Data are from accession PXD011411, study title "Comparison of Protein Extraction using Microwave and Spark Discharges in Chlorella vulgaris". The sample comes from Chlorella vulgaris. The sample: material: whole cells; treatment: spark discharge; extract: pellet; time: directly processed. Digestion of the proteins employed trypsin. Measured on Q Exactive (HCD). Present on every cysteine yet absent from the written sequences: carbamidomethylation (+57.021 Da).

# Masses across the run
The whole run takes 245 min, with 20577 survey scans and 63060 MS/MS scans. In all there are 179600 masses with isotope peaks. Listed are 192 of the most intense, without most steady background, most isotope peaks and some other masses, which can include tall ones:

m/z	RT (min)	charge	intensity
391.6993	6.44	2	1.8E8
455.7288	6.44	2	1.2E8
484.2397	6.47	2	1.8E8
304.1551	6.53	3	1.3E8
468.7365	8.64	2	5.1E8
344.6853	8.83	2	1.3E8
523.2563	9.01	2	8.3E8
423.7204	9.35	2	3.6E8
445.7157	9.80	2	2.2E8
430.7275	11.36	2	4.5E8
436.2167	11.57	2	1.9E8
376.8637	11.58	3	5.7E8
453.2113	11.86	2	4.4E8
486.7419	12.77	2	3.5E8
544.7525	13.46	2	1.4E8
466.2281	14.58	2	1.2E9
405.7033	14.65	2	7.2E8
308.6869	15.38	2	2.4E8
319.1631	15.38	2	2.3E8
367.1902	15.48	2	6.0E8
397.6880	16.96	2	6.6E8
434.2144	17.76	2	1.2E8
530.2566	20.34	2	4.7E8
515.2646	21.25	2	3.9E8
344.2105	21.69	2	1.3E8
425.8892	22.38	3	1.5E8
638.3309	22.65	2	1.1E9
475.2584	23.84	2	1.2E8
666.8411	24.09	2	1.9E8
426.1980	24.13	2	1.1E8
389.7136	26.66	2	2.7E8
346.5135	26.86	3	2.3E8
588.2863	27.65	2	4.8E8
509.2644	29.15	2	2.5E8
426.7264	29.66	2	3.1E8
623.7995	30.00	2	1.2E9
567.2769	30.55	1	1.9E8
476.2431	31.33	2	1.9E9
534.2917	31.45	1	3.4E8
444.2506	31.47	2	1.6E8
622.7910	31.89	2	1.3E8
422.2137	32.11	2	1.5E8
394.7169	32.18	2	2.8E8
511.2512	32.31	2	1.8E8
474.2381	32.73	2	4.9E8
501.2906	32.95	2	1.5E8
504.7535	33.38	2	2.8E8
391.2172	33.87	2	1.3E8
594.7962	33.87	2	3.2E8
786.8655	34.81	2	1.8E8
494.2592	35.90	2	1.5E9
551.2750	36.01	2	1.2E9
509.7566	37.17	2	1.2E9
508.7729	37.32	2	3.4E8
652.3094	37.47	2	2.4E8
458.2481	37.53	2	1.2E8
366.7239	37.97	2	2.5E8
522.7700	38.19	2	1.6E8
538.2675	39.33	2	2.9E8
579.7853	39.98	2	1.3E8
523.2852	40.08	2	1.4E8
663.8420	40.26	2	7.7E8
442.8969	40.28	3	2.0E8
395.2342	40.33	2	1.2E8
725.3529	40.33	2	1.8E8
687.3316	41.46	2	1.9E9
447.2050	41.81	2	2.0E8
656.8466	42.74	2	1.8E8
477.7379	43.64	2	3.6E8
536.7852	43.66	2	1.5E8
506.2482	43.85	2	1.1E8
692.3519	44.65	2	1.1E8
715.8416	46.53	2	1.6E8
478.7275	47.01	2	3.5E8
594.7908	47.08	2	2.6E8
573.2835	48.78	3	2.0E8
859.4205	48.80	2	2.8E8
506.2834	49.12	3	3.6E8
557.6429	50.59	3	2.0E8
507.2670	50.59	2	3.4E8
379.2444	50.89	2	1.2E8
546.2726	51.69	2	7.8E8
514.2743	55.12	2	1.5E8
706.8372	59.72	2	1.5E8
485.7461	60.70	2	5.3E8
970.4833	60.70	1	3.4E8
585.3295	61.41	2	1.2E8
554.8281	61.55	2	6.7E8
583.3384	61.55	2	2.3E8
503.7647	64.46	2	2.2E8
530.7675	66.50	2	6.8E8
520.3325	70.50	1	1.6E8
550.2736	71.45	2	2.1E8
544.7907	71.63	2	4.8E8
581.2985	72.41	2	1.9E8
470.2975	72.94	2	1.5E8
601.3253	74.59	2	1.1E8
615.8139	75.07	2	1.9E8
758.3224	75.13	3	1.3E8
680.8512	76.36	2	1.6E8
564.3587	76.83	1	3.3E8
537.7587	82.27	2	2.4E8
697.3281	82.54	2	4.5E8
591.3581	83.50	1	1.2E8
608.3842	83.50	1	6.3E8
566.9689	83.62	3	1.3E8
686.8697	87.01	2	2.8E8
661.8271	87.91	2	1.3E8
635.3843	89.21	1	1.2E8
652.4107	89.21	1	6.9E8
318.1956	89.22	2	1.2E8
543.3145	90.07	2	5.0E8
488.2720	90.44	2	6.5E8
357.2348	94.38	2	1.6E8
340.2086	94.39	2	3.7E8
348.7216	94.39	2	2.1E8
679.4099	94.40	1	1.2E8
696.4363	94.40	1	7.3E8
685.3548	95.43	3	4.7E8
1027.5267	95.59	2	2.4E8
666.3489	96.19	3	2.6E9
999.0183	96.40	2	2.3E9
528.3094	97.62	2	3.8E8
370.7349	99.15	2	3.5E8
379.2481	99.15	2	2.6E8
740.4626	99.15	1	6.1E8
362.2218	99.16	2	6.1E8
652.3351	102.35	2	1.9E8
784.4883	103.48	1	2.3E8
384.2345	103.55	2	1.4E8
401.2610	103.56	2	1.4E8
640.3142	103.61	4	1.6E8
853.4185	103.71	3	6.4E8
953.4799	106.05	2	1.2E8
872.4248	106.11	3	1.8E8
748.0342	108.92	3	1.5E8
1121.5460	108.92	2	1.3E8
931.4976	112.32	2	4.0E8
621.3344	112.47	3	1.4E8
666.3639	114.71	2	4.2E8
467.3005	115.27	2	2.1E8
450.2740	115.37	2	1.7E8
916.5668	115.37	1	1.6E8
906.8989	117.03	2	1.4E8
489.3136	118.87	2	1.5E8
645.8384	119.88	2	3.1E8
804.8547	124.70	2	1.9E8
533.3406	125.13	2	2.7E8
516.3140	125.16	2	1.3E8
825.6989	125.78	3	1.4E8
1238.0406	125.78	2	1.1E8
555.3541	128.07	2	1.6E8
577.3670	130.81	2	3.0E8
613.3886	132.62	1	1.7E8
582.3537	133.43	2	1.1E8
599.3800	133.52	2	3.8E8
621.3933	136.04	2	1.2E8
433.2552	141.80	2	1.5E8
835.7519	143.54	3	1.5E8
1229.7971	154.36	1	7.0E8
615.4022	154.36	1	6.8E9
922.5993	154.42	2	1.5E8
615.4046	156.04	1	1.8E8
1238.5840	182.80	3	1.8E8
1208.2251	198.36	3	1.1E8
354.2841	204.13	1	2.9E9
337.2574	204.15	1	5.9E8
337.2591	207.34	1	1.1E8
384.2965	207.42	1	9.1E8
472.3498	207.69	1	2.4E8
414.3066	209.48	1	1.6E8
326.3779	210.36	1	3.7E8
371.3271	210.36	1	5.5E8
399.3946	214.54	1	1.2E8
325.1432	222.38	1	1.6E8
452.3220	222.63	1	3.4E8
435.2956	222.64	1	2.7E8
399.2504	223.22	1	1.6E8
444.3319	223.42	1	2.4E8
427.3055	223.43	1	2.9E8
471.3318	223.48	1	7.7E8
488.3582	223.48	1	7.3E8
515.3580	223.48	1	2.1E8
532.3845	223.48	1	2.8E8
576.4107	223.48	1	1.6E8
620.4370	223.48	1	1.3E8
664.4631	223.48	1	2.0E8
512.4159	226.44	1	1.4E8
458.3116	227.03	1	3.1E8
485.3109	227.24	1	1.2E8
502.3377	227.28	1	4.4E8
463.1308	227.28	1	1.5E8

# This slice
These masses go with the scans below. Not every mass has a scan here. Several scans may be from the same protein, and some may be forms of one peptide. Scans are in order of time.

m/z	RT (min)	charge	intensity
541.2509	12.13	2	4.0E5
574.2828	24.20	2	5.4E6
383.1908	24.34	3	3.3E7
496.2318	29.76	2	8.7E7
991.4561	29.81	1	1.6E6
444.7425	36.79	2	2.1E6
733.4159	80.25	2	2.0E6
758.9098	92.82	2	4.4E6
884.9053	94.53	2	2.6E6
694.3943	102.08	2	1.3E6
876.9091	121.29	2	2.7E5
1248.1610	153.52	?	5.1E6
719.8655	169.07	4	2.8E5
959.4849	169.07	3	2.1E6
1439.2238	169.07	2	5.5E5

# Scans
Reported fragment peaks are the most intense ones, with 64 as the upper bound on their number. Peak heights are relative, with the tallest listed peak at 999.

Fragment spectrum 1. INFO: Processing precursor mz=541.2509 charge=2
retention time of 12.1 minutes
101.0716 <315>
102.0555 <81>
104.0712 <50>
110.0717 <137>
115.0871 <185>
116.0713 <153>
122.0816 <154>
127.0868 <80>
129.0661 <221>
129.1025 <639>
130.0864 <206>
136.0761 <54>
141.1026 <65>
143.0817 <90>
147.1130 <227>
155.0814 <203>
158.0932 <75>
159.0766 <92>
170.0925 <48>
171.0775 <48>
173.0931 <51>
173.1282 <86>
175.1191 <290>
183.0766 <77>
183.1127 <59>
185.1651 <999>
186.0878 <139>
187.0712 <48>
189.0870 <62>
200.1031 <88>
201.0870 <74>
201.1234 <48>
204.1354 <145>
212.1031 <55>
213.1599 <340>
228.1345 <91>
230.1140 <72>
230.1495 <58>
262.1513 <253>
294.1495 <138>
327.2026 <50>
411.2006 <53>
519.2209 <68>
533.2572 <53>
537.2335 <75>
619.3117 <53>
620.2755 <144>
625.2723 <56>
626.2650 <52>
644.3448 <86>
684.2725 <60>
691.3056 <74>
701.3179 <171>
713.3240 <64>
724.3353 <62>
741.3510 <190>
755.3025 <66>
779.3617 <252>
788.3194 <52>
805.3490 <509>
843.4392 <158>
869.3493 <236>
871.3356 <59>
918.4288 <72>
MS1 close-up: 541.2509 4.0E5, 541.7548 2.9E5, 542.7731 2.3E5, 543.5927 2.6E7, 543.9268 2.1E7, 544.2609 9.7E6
Likeliest peptide: VLNAM[Oxidation]QDM[Oxidation]K, moderate, 75%
Marked peaks: 147.1130 is y1, 294.1495 is y2, 537.2335 is y4, 684.2725 is y5, 755.3025 is y6, 869.3493 is y7, 213.1599 is b2, 327.2026 is b3, 129.1025 is y1-H2O, 130.0864 is y1-NH3, 230.1495 is y2-CH4SO, 519.2209 is y4-H2O, 620.2755 is y5-CH4SO, 691.3056 is y6-CH4SO, 805.3490 is y7-CH4SO, 185.1651 is a2, 101.0716 is immonium Q

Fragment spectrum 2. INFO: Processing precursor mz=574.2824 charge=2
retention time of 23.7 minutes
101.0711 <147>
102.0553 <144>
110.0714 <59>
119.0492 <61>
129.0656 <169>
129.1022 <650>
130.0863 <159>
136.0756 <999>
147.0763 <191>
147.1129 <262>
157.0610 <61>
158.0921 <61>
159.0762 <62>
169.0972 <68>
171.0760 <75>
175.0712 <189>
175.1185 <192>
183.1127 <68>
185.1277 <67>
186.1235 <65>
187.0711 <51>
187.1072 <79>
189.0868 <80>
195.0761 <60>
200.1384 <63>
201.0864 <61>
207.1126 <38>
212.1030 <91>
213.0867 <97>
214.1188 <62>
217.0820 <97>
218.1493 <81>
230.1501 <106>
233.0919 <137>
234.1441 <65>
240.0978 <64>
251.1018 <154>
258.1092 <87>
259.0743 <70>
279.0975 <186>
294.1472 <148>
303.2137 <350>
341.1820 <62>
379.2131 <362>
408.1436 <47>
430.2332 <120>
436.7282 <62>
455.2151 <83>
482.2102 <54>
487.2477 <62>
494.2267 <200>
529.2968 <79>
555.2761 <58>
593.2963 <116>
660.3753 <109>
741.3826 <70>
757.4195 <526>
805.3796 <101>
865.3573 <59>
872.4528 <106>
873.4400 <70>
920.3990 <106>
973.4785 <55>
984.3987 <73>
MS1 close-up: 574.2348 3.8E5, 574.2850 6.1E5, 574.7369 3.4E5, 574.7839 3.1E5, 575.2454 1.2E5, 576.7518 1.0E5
Likeliest peptide: SSTDPLEDKR, very strong, 99%
Marked peaks: 175.1185 is y1, 303.2137 is y2, 660.3753 is y5, 757.4195 is y6, 379.2131 is y6²⁺, 872.4528 is y7, 436.7282 is y7²⁺, 487.2477 is y8²⁺, 175.0712 is b2, 158.0921 is y1-NH3, 157.0610 is b2-H2O, 258.1092 is b3-H2O, 147.0763 is a2, 455.2151 is internal-DPLE, 102.0553 is immonium E

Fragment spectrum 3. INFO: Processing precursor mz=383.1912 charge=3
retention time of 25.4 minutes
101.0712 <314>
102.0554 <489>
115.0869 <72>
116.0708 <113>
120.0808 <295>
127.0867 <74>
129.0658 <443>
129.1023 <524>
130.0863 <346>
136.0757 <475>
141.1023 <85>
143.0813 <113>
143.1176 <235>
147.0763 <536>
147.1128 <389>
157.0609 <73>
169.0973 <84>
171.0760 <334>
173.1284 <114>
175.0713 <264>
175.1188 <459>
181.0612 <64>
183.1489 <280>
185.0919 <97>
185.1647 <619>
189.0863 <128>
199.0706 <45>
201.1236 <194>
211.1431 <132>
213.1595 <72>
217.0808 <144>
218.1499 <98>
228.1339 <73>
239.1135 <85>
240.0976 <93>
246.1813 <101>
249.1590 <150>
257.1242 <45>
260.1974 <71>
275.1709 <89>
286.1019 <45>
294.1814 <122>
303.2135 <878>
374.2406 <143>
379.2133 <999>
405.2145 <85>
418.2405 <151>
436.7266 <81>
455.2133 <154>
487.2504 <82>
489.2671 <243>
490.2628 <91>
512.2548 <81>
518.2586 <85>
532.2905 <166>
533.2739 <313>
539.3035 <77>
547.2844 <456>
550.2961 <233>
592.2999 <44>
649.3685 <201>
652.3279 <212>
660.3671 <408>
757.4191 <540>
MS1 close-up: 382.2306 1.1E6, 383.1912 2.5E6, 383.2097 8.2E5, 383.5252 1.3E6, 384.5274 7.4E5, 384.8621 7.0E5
The same neutral mass as scan 2, in a different charge state, but 2 min later. The peaks in common include scan 2's b2, y1, y2, y5, y6, y6²⁺, y7²⁺ and y8²⁺.
Likeliest peptide: SSTDPLEDKR, very strong, 99%
Marked peaks: 175.1188 is y1, 303.2135 is y2, 418.2405 is y3, 547.2844 is y4, 660.3671 is y5, 757.4191 is y6, 379.2133 is y6²⁺, 436.7266 is y7²⁺, 487.2504 is y8²⁺, 175.0713 is b2, 157.0609 is b2-H2O, 147.0763 is a2, 455.2133 is internal-DPLE, 102.0554 is immonium E

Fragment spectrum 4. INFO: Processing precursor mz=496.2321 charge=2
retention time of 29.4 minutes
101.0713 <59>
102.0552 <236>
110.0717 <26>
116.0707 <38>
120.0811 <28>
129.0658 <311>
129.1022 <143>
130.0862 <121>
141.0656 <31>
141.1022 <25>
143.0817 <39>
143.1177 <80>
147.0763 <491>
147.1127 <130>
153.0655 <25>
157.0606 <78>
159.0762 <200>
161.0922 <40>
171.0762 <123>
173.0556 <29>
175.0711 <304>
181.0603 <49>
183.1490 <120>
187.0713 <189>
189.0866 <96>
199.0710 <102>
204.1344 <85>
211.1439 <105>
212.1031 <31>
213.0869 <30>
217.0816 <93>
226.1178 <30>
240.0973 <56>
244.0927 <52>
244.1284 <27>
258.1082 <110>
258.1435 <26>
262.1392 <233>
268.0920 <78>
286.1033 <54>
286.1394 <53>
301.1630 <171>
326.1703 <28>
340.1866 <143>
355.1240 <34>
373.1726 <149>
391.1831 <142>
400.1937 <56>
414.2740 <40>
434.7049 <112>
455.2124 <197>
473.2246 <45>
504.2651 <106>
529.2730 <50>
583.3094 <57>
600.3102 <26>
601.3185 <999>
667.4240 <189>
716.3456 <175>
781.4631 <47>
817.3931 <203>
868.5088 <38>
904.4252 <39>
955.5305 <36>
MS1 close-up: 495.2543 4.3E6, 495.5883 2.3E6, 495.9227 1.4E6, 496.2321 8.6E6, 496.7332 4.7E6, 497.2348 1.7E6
Relative to scan 2, this peptide measures about 156.10 Da lighter. Recurring here: that scan's b2. Shifted by that mass, divided by the ion's charge: that scan's y2 to 147.1127 (y1 here), y5 to 504.2651 (y4 here), y6 to 601.3185 (y5 here), y6²⁺ to 301.1630 (y5²⁺ here), y7 to 716.3456 (y6 here).
Likeliest peptide: SSTDPLEDK, very strong, 99%
Marked peaks: 147.1127 is y1, 262.1392 is y2, 391.1831 is y3, 504.2651 is y4, 601.3185 is y5, 301.1630 is y5²⁺, 716.3456 is y6, 817.3931 is y7, 904.4252 is y8, 175.0711 is b2, 129.1022 is y1-H2O, 130.0862 is y1-NH3, 244.1284 is y2-H2O, 373.1726 is y3-H2O, 583.3094 is y5-H2O, 400.1937 is y7-H2O²⁺, 157.0606 is b2-H2O, 258.1082 is b3-H2O, 147.0763 is a2, 161.0922 is internal-ST-CO, 171.0762 is internal-ST-H2O, 183.1490 is internal-PL-CO, 189.0866 is internal-ST, 199.0710 is internal-TD-H2O, 211.1439 is internal-PL, 213.0869 is internal-DP, 217.0816 is internal-TD, 326.1703 is internal-DPL, 340.1866 is internal-PLE, 455.2124 is internal-DPLE, 102.0552 is immonium E

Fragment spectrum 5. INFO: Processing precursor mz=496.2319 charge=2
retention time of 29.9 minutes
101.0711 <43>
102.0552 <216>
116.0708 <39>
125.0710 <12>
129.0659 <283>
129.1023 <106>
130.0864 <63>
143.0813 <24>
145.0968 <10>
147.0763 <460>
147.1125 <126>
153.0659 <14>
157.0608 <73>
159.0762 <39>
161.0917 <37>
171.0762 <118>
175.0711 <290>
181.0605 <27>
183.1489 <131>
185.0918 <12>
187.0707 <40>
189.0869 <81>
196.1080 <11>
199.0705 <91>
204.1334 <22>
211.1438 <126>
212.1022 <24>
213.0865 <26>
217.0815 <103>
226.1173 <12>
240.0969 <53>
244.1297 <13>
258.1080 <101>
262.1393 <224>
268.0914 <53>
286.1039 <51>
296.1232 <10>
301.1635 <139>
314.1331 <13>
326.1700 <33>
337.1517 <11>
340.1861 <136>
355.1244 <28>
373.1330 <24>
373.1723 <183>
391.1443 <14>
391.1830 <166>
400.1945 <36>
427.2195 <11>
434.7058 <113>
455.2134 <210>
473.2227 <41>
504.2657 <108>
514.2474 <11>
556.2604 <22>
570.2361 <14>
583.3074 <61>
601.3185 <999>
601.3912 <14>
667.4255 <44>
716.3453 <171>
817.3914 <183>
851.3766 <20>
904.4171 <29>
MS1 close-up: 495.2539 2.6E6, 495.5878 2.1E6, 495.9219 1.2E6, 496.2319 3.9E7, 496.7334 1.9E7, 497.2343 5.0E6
The same precursor as scan 4. Shared peaks include that scan's y2, y3, y4, y5, y5²⁺, y6, y7 and y8.
Likeliest peptide: SSTDPLEDK, very strong, 99%
Marked peaks: 147.1125 is y1, 262.1393 is y2, 391.1830 is y3, 504.2657 is y4, 601.3185 is y5, 301.1635 is y5²⁺, 716.3453 is y6, 817.3914 is y7, 904.4171 is y8, 175.0711 is b2, 391.1443 is b4, 129.1023 is y1-H2O, 130.0864 is y1-NH3, 244.1297 is y2-H2O, 373.1723 is y3-H2O, 583.3074 is y5-H2O, 400.1945 is y7-H2O²⁺, 157.0608 is b2-H2O, 258.1080 is b3-H2O, 373.1330 is b4-H2O, 147.0763 is a2, 161.0917 is internal-ST-CO, 171.0762 is internal-ST-H2O, 183.1489 is internal-PL-CO, 185.0918 is internal-DP-CO, 189.0869 is internal-ST, 199.0705 is internal-TD-H2O, 211.1438 is internal-PL, 213.0865 is internal-DP, 217.0815 is internal-TD, 296.1232 is internal-TDP-H2O, 314.1331 is internal-TDP, 326.1700 is internal-DPL, 340.1861 is internal-PLE, 427.2195 is internal-TDPL, 455.2134 is internal-DPLE, 102.0552 is immonium E

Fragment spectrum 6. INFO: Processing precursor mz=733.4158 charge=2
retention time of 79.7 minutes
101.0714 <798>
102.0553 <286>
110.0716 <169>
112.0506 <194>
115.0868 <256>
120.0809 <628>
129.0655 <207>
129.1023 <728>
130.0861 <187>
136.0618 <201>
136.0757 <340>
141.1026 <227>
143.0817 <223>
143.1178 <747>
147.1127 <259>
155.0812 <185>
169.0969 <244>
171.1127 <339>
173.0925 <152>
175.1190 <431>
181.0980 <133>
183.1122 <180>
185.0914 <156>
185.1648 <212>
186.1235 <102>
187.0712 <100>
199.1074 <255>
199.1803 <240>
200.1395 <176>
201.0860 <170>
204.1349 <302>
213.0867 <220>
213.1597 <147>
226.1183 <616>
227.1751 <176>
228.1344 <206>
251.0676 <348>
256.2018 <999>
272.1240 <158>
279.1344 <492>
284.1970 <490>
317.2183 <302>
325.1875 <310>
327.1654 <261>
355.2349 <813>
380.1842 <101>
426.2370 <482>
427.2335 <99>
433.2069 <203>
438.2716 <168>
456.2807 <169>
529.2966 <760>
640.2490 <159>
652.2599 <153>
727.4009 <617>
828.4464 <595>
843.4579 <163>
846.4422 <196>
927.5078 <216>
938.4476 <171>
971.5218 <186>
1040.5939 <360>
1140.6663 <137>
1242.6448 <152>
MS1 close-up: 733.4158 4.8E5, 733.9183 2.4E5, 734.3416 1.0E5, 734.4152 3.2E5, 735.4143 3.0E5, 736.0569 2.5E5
Likeliest peptide: TPQVLVTPTPDLGK, very strong, 99%
Marked peaks: 147.1127 is y1, 204.1349 is y2, 317.2183 is y3, 529.2966 is y5, 727.4009 is y7, 828.4464 is y8, 927.5078 is y9, 1040.5939 is y10, 199.1074 is b2, 327.1654 is b3, 426.2370 is b4, 129.1023 is y1-H2O, 130.0861 is y1-NH3, 186.1235 is y2-H2O, 181.0980 is b2-H2O, 171.1127 is a2, 325.1875 is internal-PQV, 438.2716 is internal-PQVL, 101.0714 is immonium Q

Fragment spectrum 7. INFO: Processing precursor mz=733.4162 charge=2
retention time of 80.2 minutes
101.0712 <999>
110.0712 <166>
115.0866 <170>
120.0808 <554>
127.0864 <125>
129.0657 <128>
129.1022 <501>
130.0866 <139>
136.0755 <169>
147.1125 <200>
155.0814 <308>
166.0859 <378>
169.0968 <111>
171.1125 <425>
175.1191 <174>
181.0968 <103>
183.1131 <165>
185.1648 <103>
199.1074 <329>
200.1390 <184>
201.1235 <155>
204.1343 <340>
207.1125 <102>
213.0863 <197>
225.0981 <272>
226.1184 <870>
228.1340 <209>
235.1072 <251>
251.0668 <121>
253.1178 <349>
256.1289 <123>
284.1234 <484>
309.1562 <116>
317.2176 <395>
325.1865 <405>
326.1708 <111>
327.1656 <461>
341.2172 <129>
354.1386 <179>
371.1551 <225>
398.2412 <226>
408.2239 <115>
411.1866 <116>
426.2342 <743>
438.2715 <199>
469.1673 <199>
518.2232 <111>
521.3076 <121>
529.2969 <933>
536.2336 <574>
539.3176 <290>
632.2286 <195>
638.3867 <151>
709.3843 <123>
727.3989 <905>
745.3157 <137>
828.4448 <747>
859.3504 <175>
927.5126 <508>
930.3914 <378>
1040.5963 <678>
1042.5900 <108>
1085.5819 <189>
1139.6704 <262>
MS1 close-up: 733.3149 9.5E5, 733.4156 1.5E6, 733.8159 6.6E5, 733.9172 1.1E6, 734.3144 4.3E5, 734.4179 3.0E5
The same precursor as scan 6. The peaks in common include scan 6's y1, y2, y3, y5, y7, y8, y9 and y10.
Likeliest peptide: TPQVLVTPTPDLGK, very strong, 99%
Marked peaks: 147.1125 is y1, 204.1343 is y2, 317.2176 is y3, 529.2969 is y5, 727.3989 is y7, 828.4448 is y8, 927.5126 is y9, 1040.5963 is y10, 1139.6704 is y11, 199.1074 is b2, 327.1656 is b3, 426.2342 is b4, 539.3176 is b5, 638.3867 is b6, 129.1022 is y1-H2O, 130.0866 is y1-NH3, 709.3843 is y7-H2O, 181.0968 is b2-H2O, 309.1562 is b3-H2O, 408.2239 is b4-H2O, 521.3076 is b5-H2O, 171.1125 is a2, 398.2412 is a4, 183.1131 is internal-VT-H2O, 200.1390 is internal-QV-CO, 201.1235 is internal-VT, 213.0863 is internal-PD, 226.1184 is internal-PQ, 228.1340 is internal-QV, 325.1865 is internal-PQV, 326.1708 is internal-PDL, 341.2172 is internal-QVL, 411.1866 is internal-PTPD, 438.2715 is internal-PQVL, 101.0712 is immonium Q

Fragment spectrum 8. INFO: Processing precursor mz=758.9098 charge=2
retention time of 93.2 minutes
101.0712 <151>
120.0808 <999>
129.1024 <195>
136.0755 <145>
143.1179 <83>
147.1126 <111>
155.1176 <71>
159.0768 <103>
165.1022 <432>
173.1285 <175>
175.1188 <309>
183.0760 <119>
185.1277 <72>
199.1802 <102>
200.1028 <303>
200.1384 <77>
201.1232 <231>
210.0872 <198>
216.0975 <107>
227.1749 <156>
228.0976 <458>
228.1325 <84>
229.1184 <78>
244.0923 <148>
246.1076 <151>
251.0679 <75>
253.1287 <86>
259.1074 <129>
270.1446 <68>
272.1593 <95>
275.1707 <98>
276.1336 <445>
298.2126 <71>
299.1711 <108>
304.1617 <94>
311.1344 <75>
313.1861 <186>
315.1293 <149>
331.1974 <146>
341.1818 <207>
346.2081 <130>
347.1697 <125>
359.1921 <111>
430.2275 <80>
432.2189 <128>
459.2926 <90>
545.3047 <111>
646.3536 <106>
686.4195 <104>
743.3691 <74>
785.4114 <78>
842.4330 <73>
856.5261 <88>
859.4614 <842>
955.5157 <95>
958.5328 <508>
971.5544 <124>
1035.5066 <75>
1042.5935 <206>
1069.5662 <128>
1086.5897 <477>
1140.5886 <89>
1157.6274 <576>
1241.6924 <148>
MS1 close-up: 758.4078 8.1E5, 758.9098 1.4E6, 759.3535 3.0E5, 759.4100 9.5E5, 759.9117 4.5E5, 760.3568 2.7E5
Likeliest peptide: FQAQADAVNLLAGAK, very strong, 99%
Marked peaks: 147.1126 is y1, 275.1707 is y3, 346.2081 is y4, 459.2926 is y5, 686.4195 is y7, 856.5261 is y9, 971.5544 is y10, 1042.5935 is y11, 1241.6924 is y13, 276.1336 is b2, 347.1697 is b3, 129.1024 is y1-H2O, 200.1384 is y2-H2O, 201.1232 is y2-NH3, 259.1074 is b2-NH3, 200.1028 is internal-AGA, 298.2126 is internal-LLA, 313.1861 is internal-LAGA, 315.1293 is internal-QAD, 101.0712 is immonium Q, 120.0808 is immonium F
Probably co-isolated: ASSIAQVVNTLQER/2 at m/z 758.41, with 159.0768 is b2, 175.1188 is y1, 246.1076 is b3, 304.1617 is y2, 359.1921 is b4, 430.2275 is b5, 432.2189 is y3, 545.3047 is y4, 646.3536 is y5, 859.4614 is y7, 958.5328 is y8, 1086.5897 is y9, 1157.6274 is y10

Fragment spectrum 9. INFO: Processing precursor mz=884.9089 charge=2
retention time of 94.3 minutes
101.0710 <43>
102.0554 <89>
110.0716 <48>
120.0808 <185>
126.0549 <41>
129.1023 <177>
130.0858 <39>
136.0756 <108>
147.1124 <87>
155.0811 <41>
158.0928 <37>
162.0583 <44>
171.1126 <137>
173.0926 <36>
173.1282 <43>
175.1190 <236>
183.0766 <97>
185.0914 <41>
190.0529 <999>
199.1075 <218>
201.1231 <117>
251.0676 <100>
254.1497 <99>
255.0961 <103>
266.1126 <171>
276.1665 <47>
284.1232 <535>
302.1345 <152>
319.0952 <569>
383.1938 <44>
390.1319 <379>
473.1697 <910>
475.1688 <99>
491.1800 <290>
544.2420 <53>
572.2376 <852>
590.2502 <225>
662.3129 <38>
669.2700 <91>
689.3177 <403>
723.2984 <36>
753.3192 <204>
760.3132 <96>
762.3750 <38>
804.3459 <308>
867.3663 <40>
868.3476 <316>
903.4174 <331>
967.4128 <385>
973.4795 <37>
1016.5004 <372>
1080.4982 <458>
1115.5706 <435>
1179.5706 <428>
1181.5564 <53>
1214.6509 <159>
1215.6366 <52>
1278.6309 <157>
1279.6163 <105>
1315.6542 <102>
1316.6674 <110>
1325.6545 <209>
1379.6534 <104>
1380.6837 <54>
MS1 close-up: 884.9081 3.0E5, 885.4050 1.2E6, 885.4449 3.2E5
Likeliest peptide: [Acetyl]-M[Oxidation]EATVVLVDNSEM[Oxidation]TR, very strong, 99%
Marked peaks: 175.1190 is y1, 276.1665 is y2, 753.3192 is y6, 868.3476 is y7, 967.4128 is y8, 1080.4982 is y9, 1179.5706 is y10, 1278.6309 is y11, 190.0529 is b1, 319.0952 is b2, 390.1319 is b3, 491.1800 is b4, 590.2502 is b5, 689.3177 is b6, 1016.5004 is b9, 158.0928 is y1-NH3, 804.3459 is y7-CH4SO, 903.4174 is y8-CH4SO, 1115.5706 is y10-CH4SO, 255.0961 is b2-CH4SO, 473.1697 is b4-H2O, 572.2376 is b5-H2O, 162.0583 is a1, 155.0811 is internal-AT-H2O, 173.0926 is internal-AT, 173.1282 is internal-TV-CO, 201.1231 is internal-TV, 284.1232 is internal-EAT-H2O, 302.1345 is internal-EAT, 102.0554 is immonium E

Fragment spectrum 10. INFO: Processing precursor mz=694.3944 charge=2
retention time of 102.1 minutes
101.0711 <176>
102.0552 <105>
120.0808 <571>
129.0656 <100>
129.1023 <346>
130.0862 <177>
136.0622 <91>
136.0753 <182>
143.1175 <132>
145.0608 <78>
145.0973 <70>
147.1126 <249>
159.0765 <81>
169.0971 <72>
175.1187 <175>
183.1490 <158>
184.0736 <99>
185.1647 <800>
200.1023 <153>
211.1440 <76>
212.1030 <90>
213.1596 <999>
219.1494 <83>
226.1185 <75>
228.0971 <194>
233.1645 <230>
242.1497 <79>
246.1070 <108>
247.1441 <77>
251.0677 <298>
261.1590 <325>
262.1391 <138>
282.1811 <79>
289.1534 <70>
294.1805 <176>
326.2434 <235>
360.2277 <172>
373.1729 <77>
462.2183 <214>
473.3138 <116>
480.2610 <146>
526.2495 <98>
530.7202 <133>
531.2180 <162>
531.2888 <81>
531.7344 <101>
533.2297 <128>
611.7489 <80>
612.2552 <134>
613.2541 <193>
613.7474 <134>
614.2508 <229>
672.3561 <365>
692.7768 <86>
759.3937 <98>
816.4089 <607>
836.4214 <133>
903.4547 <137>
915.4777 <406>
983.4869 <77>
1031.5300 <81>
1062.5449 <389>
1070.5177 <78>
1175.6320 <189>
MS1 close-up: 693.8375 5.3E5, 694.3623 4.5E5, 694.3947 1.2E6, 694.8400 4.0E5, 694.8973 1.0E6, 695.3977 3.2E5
Likeliest peptide: IVIFVGSPIAEDK, very strong, 99%
Marked peaks: 147.1126 is y1, 262.1391 is y2, 462.2183 is y4, 672.3561 is y6, 759.3937 is y7, 816.4089 is y8, 915.4777 is y9, 1062.5449 is y10, 1175.6320 is y11, 213.1596 is b2, 326.2434 is b3, 473.3138 is b4, 129.1023 is y1-H2O, 130.0862 is y1-NH3, 373.1729 is y3-H2O, 185.1647 is a2, 145.0608 is internal-GS, 183.1490 is internal-PI-CO, 211.1440 is internal-PI, 219.1494 is internal-FV-CO, 233.1645 is internal-IF-CO, 247.1441 is internal-FV, 261.1590 is internal-IF, 282.1811 is internal-PIA, 360.2277 is internal-VIF, 526.2495 is internal-PIAED, 102.0552 is immonium E, 120.0808 is immonium F

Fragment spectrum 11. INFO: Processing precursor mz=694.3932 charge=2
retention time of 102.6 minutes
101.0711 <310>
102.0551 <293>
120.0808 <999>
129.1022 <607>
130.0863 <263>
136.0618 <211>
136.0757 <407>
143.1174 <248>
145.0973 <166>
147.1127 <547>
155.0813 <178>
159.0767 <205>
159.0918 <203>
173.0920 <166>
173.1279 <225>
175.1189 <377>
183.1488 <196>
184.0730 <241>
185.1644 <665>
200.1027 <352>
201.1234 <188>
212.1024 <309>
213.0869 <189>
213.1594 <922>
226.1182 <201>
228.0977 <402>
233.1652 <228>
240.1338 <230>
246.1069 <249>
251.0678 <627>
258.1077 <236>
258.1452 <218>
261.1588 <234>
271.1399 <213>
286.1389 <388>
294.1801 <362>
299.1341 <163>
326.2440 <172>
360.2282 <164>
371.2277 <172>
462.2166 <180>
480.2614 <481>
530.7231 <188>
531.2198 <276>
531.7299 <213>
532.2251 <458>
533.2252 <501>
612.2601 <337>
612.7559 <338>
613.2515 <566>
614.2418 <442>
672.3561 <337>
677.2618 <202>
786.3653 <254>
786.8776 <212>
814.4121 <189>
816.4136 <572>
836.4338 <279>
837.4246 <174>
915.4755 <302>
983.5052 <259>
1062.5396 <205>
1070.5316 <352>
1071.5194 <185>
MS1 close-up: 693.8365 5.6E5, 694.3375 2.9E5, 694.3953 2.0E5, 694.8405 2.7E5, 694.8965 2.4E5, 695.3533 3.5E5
The same precursor as scan 10. Recurring here: scan 10's b2, b3, y1, y4, y6, y8, y9 and y10.
Likeliest peptide: IVIFVGSPIAEDK, very strong, 99%
Marked peaks: 147.1127 is y1, 462.2166 is y4, 672.3561 is y6, 816.4136 is y8, 915.4755 is y9, 1062.5396 is y10, 213.1594 is b2, 326.2440 is b3, 129.1022 is y1-H2O, 130.0863 is y1-NH3, 185.1644 is a2, 360.2282 is internal-VIF, 102.0551 is immonium E, 120.0808 is immonium F

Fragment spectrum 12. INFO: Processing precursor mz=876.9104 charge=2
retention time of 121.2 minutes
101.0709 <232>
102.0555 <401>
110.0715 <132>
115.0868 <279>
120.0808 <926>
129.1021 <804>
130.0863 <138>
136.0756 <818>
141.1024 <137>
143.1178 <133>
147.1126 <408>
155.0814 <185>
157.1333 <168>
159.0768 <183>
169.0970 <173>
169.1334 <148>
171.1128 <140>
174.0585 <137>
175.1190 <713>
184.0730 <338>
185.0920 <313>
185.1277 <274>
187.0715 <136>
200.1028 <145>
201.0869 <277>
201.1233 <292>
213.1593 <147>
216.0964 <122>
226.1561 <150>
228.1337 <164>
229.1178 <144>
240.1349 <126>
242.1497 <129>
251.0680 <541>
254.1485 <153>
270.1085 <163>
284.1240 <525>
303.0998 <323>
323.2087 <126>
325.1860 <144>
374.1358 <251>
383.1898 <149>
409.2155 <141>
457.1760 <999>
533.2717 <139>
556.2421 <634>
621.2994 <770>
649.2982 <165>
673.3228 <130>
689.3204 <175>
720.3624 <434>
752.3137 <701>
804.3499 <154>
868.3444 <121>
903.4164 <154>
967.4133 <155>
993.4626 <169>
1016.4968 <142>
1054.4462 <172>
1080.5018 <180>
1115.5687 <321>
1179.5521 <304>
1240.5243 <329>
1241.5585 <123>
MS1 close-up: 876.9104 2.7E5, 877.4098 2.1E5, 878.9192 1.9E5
Relative to scan 9, the neutral mass is about 16.00 Da lighter. Shared peaks include that scan's y1, y7, y8, y9 and y10. Shifted by that mass: that scan's b1 to 174.0585, b2 to 303.0998, b3 to 374.1358, b6 to 673.3228.
Likeliest peptide: [Acetyl]-MEATVVLVDNSEM[Oxidation]TR, very strong, 99%
Marked peaks: 175.1190 is y1, 868.3444 is y7, 967.4133 is y8, 1080.5018 is y9, 1179.5521 is y10, 174.0585 is b1, 303.0998 is b2, 374.1358 is b3, 673.3228 is b6, 689.3204 is y6-CH4SO, 804.3499 is y7-CH4SO, 903.4164 is y8-CH4SO, 1016.4968 is y9-CH4SO, 1115.5687 is y10-CH4SO, 457.1760 is b4-H2O, 556.2421 is b5-H2O, 102.0555 is immonium E

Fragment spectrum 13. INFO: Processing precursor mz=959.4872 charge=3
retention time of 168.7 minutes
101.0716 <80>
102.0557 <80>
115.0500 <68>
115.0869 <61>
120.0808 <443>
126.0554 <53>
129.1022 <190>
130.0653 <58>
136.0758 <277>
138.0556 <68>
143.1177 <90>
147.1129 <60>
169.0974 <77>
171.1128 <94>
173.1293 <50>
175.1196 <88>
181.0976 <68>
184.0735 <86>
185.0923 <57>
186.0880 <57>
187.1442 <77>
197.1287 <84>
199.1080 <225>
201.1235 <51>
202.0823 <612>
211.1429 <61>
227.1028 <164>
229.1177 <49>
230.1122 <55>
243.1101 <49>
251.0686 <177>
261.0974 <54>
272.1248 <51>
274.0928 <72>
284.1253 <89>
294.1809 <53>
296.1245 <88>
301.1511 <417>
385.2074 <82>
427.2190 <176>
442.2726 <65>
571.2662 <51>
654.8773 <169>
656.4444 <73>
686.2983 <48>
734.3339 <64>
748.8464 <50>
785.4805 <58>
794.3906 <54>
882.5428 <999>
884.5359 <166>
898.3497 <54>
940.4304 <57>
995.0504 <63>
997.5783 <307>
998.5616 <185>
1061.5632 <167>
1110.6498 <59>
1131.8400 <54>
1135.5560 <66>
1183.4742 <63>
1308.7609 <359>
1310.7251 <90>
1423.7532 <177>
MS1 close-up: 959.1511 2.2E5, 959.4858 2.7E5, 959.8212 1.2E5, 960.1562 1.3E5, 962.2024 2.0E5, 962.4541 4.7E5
Likeliest peptide: SNVVDGFDYGELGVDPTLDPELALALR at M+1, strong, 90%
Marked peaks: 175.1196 is y1, 656.4444 is y6, 785.4805 is y7, 882.5428 is y8, 997.5783 is y9, 1110.6498 is y10, 1308.7609 is y12, 654.8773 is y12²⁺, 1423.7532 is y13, 202.0823 is b2, 301.1511 is b3, 1183.4742 is b11, 184.0735 is b2-H2O, 284.1253 is b3-NH3, 143.1177 is internal-LG-CO, 171.1128 is internal-LG, 181.0976 is internal-PT-H2O, 199.1080 is internal-PT, 201.1235 is internal-LD-CO, 227.1028 is internal-PE, 229.1177 is internal-LD, 272.1248 is internal-VDG, 385.2074 is internal-LGVD, 427.2190 is internal-DPTL, 102.0557 is immonium E, 120.0808 is immonium F, 136.0758 is immonium Y

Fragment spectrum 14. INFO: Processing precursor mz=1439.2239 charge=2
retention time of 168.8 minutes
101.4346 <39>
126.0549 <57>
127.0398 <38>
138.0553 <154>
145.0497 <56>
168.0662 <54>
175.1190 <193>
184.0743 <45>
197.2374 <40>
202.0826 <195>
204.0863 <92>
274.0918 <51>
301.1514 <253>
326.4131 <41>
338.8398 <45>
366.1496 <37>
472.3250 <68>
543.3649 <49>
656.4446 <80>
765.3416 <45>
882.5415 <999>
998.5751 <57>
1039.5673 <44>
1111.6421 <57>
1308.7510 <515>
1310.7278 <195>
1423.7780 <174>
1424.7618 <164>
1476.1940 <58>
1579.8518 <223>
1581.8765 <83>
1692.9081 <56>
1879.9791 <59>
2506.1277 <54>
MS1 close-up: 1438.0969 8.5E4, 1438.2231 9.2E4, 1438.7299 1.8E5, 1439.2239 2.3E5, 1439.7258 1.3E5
Likeliest peptide: SNVVDGFDYGELGVDPTLDPELALALR at M+2, strong, 90%
Marked peaks: 175.1190 is y1, 472.3250 is y4, 543.3649 is y5, 656.4446 is y6, 882.5415 is y8, 1308.7510 is y12, 1423.7780 is y13, 202.0826 is b2, 301.1514 is b3, 184.0743 is b2-H2O

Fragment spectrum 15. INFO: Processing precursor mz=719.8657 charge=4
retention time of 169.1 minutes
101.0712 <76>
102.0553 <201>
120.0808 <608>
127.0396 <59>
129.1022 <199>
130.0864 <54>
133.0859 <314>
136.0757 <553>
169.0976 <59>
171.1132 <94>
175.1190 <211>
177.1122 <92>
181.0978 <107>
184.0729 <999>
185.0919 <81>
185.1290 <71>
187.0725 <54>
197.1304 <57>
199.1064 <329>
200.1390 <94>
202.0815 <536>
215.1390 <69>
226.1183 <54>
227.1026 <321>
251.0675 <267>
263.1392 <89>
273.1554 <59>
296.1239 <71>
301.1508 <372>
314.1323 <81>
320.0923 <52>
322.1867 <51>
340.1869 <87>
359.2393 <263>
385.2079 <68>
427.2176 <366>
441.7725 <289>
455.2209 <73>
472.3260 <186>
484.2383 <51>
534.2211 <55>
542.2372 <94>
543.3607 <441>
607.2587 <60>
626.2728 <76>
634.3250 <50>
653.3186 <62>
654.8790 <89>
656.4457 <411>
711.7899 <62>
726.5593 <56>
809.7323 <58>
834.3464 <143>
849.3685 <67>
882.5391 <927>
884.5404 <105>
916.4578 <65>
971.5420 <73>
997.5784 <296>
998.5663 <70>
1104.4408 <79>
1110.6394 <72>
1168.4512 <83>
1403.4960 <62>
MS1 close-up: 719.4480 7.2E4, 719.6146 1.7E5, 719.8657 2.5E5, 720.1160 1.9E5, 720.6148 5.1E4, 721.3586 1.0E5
Likeliest peptide: SNVVDGFDYGELGVDPTLDPELALALR at M+1, strong, 90%
Marked peaks: 175.1190 is y1, 359.2393 is y3, 472.3260 is y4, 543.3607 is y5, 656.4457 is y6, 882.5391 is y8, 441.7725 is y8²⁺, 997.5784 is y9, 1110.6394 is y10, 654.8790 is y12²⁺, 202.0815 is b2, 301.1508 is b3, 184.0729 is b2-H2O, 273.1554 is a3, 171.1132 is internal-LG, 181.0978 is internal-PT-H2O, 185.1290 is internal-LA, 187.0725 is internal-GE, 199.1064 is internal-PT, 215.1390 is internal-TL, 227.1026 is internal-PE, 296.1239 is internal-DPT-H2O, 314.1323 is internal-DPT, 340.1869 is internal-PEL, 385.2079 is internal-LGVD, 427.2176 is internal-DPTL, 102.0553 is immonium E, 120.0808 is immonium F, 136.0757 is immonium Y

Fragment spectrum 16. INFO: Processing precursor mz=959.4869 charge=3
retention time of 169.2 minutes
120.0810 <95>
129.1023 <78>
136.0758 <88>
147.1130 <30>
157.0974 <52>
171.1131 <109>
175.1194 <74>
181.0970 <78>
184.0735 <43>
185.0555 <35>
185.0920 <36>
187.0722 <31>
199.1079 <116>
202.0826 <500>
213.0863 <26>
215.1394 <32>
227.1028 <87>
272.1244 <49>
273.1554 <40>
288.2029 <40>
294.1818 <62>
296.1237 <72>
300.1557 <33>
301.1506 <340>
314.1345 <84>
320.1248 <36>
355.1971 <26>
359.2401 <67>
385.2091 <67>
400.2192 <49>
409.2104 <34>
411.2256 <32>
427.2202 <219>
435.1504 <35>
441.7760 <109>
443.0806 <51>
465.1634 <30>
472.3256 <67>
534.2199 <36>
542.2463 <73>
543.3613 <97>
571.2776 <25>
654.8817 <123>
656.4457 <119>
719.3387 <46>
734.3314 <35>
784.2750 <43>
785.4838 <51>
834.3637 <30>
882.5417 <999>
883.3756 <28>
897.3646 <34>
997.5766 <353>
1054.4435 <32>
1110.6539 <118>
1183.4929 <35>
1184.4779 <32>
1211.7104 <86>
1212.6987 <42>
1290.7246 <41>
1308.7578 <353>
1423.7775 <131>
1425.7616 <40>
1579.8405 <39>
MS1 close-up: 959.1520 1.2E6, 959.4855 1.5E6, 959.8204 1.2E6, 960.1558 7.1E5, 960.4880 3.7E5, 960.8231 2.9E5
Likeliest peptide: SNVVDGFDYGELGVDPTLDPELALALR at M+1, very strong, 99%
Marked peaks: 175.1194 is y1, 288.2029 is y2, 359.2401 is y3, 472.3256 is y4, 543.3613 is y5, 656.4457 is y6, 785.4838 is y7, 882.5417 is y8, 441.7760 is y8²⁺, 997.5766 is y9, 1110.6539 is y10, 1211.7104 is y11, 1308.7578 is y12, 654.8817 is y12²⁺, 1423.7775 is y13, 202.0826 is b2, 301.1506 is b3, 400.2192 is b4, 719.3387 is b7, 834.3637 is b8, 1054.4435 is b10, 1183.4929 is b11, 184.0735 is b2-H2O, 185.0555 is b2-NH3, 273.1554 is a3, 129.1023 is internal-GV-CO, 157.0974 is internal-GV, 171.1131 is internal-LG, 181.0970 is internal-PT-H2O, 185.0920 is internal-DP-CO, 187.0722 is internal-GE, 199.1079 is internal-PT, 213.0863 is internal-DP, 215.1394 is internal-TL, 227.1028 is internal-PE, 272.1244 is internal-VDG, 296.1237 is internal-DPT-H2O, 300.1557 is internal-GEL, 314.1345 is internal-DPT, 320.1248 is internal-DGF, 385.2091 is internal-LGVD, 411.2256 is internal-PELA, 427.2202 is internal-DPTL, 435.1504 is internal-DGFD, 465.1634 is internal-DYGE, 120.0810 is immonium F, 136.0758 is immonium Y

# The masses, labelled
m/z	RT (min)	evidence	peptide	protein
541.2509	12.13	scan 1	VLNAM[Oxidation]QDM[Oxidation]K (uncertain)	26S proteasome non-ATPase regulatory subunit 4 homolog (A0A9D4TSB9), if the peptide is right
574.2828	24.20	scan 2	SSTDPLEDKR	CP12 domain-containing protein (A0A9D4TT36)
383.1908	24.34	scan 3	SSTDPLEDKR	CP12 domain-containing protein (A0A9D4TT36)
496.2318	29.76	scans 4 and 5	SSTDPLEDK	CP12 domain-containing protein (A0A9D4TT36)
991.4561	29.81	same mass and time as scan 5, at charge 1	SSTDPLEDK	CP12 domain-containing protein (A0A9D4TT36)
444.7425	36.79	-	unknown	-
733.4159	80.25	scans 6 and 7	TPQVLVTPTPDLGK	26S proteasome non-ATPase regulatory subunit 4 homolog (A0A9D4TSB9)
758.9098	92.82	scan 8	FQAQADAVNLLAGAK	26S proteasome non-ATPase regulatory subunit 4 homolog (A0A9D4TSB9)
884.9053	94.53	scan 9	[Acetyl]-M[Oxidation]EATVVLVDNSEM[Oxidation]TR	26S proteasome non-ATPase regulatory subunit 4 homolog (A0A9D4TSB9)
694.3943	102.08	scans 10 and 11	IVIFVGSPIAEDK	26S proteasome non-ATPase regulatory subunit 4 homolog (A0A9D4TSB9)
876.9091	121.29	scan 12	[Acetyl]-MEATVVLVDNSEM[Oxidation]TR	26S proteasome non-ATPase regulatory subunit 4 homolog (A0A9D4TSB9)
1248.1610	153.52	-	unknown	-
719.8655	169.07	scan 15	SNVVDGFDYGELGVDPTLDPELALALR at M+1	26S proteasome non-ATPase regulatory subunit 4 homolog (A0A9D4TSB9)
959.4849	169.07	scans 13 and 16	SNVVDGFDYGELGVDPTLDPELALALR at M+1	26S proteasome non-ATPase regulatory subunit 4 homolog (A0A9D4TSB9)
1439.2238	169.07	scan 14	SNVVDGFDYGELGVDPTLDPELALALR at M+2	26S proteasome non-ATPase regulatory subunit 4 homolog (A0A9D4TSB9)

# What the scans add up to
- Scans 2, 3, 4 and 5: 2 peptides of CP12 domain-containing protein (D9Q98_003422, A0A9D4TT36). These scans cover residues 83-92 of its 111 residues.
- Scans 6, 7, 8, 9, 10, 11, 12, 13, 14, 15 and 16: 5 peptides of 26S proteasome non-ATPase regulatory subunit 4 homolog (D9Q98_010467, A0A9D4TSB9). These scans cover residues 1-15, 24-38, 56-69, 108-120 and 208-234 of its 332 residues. Scan 1 may belong here too.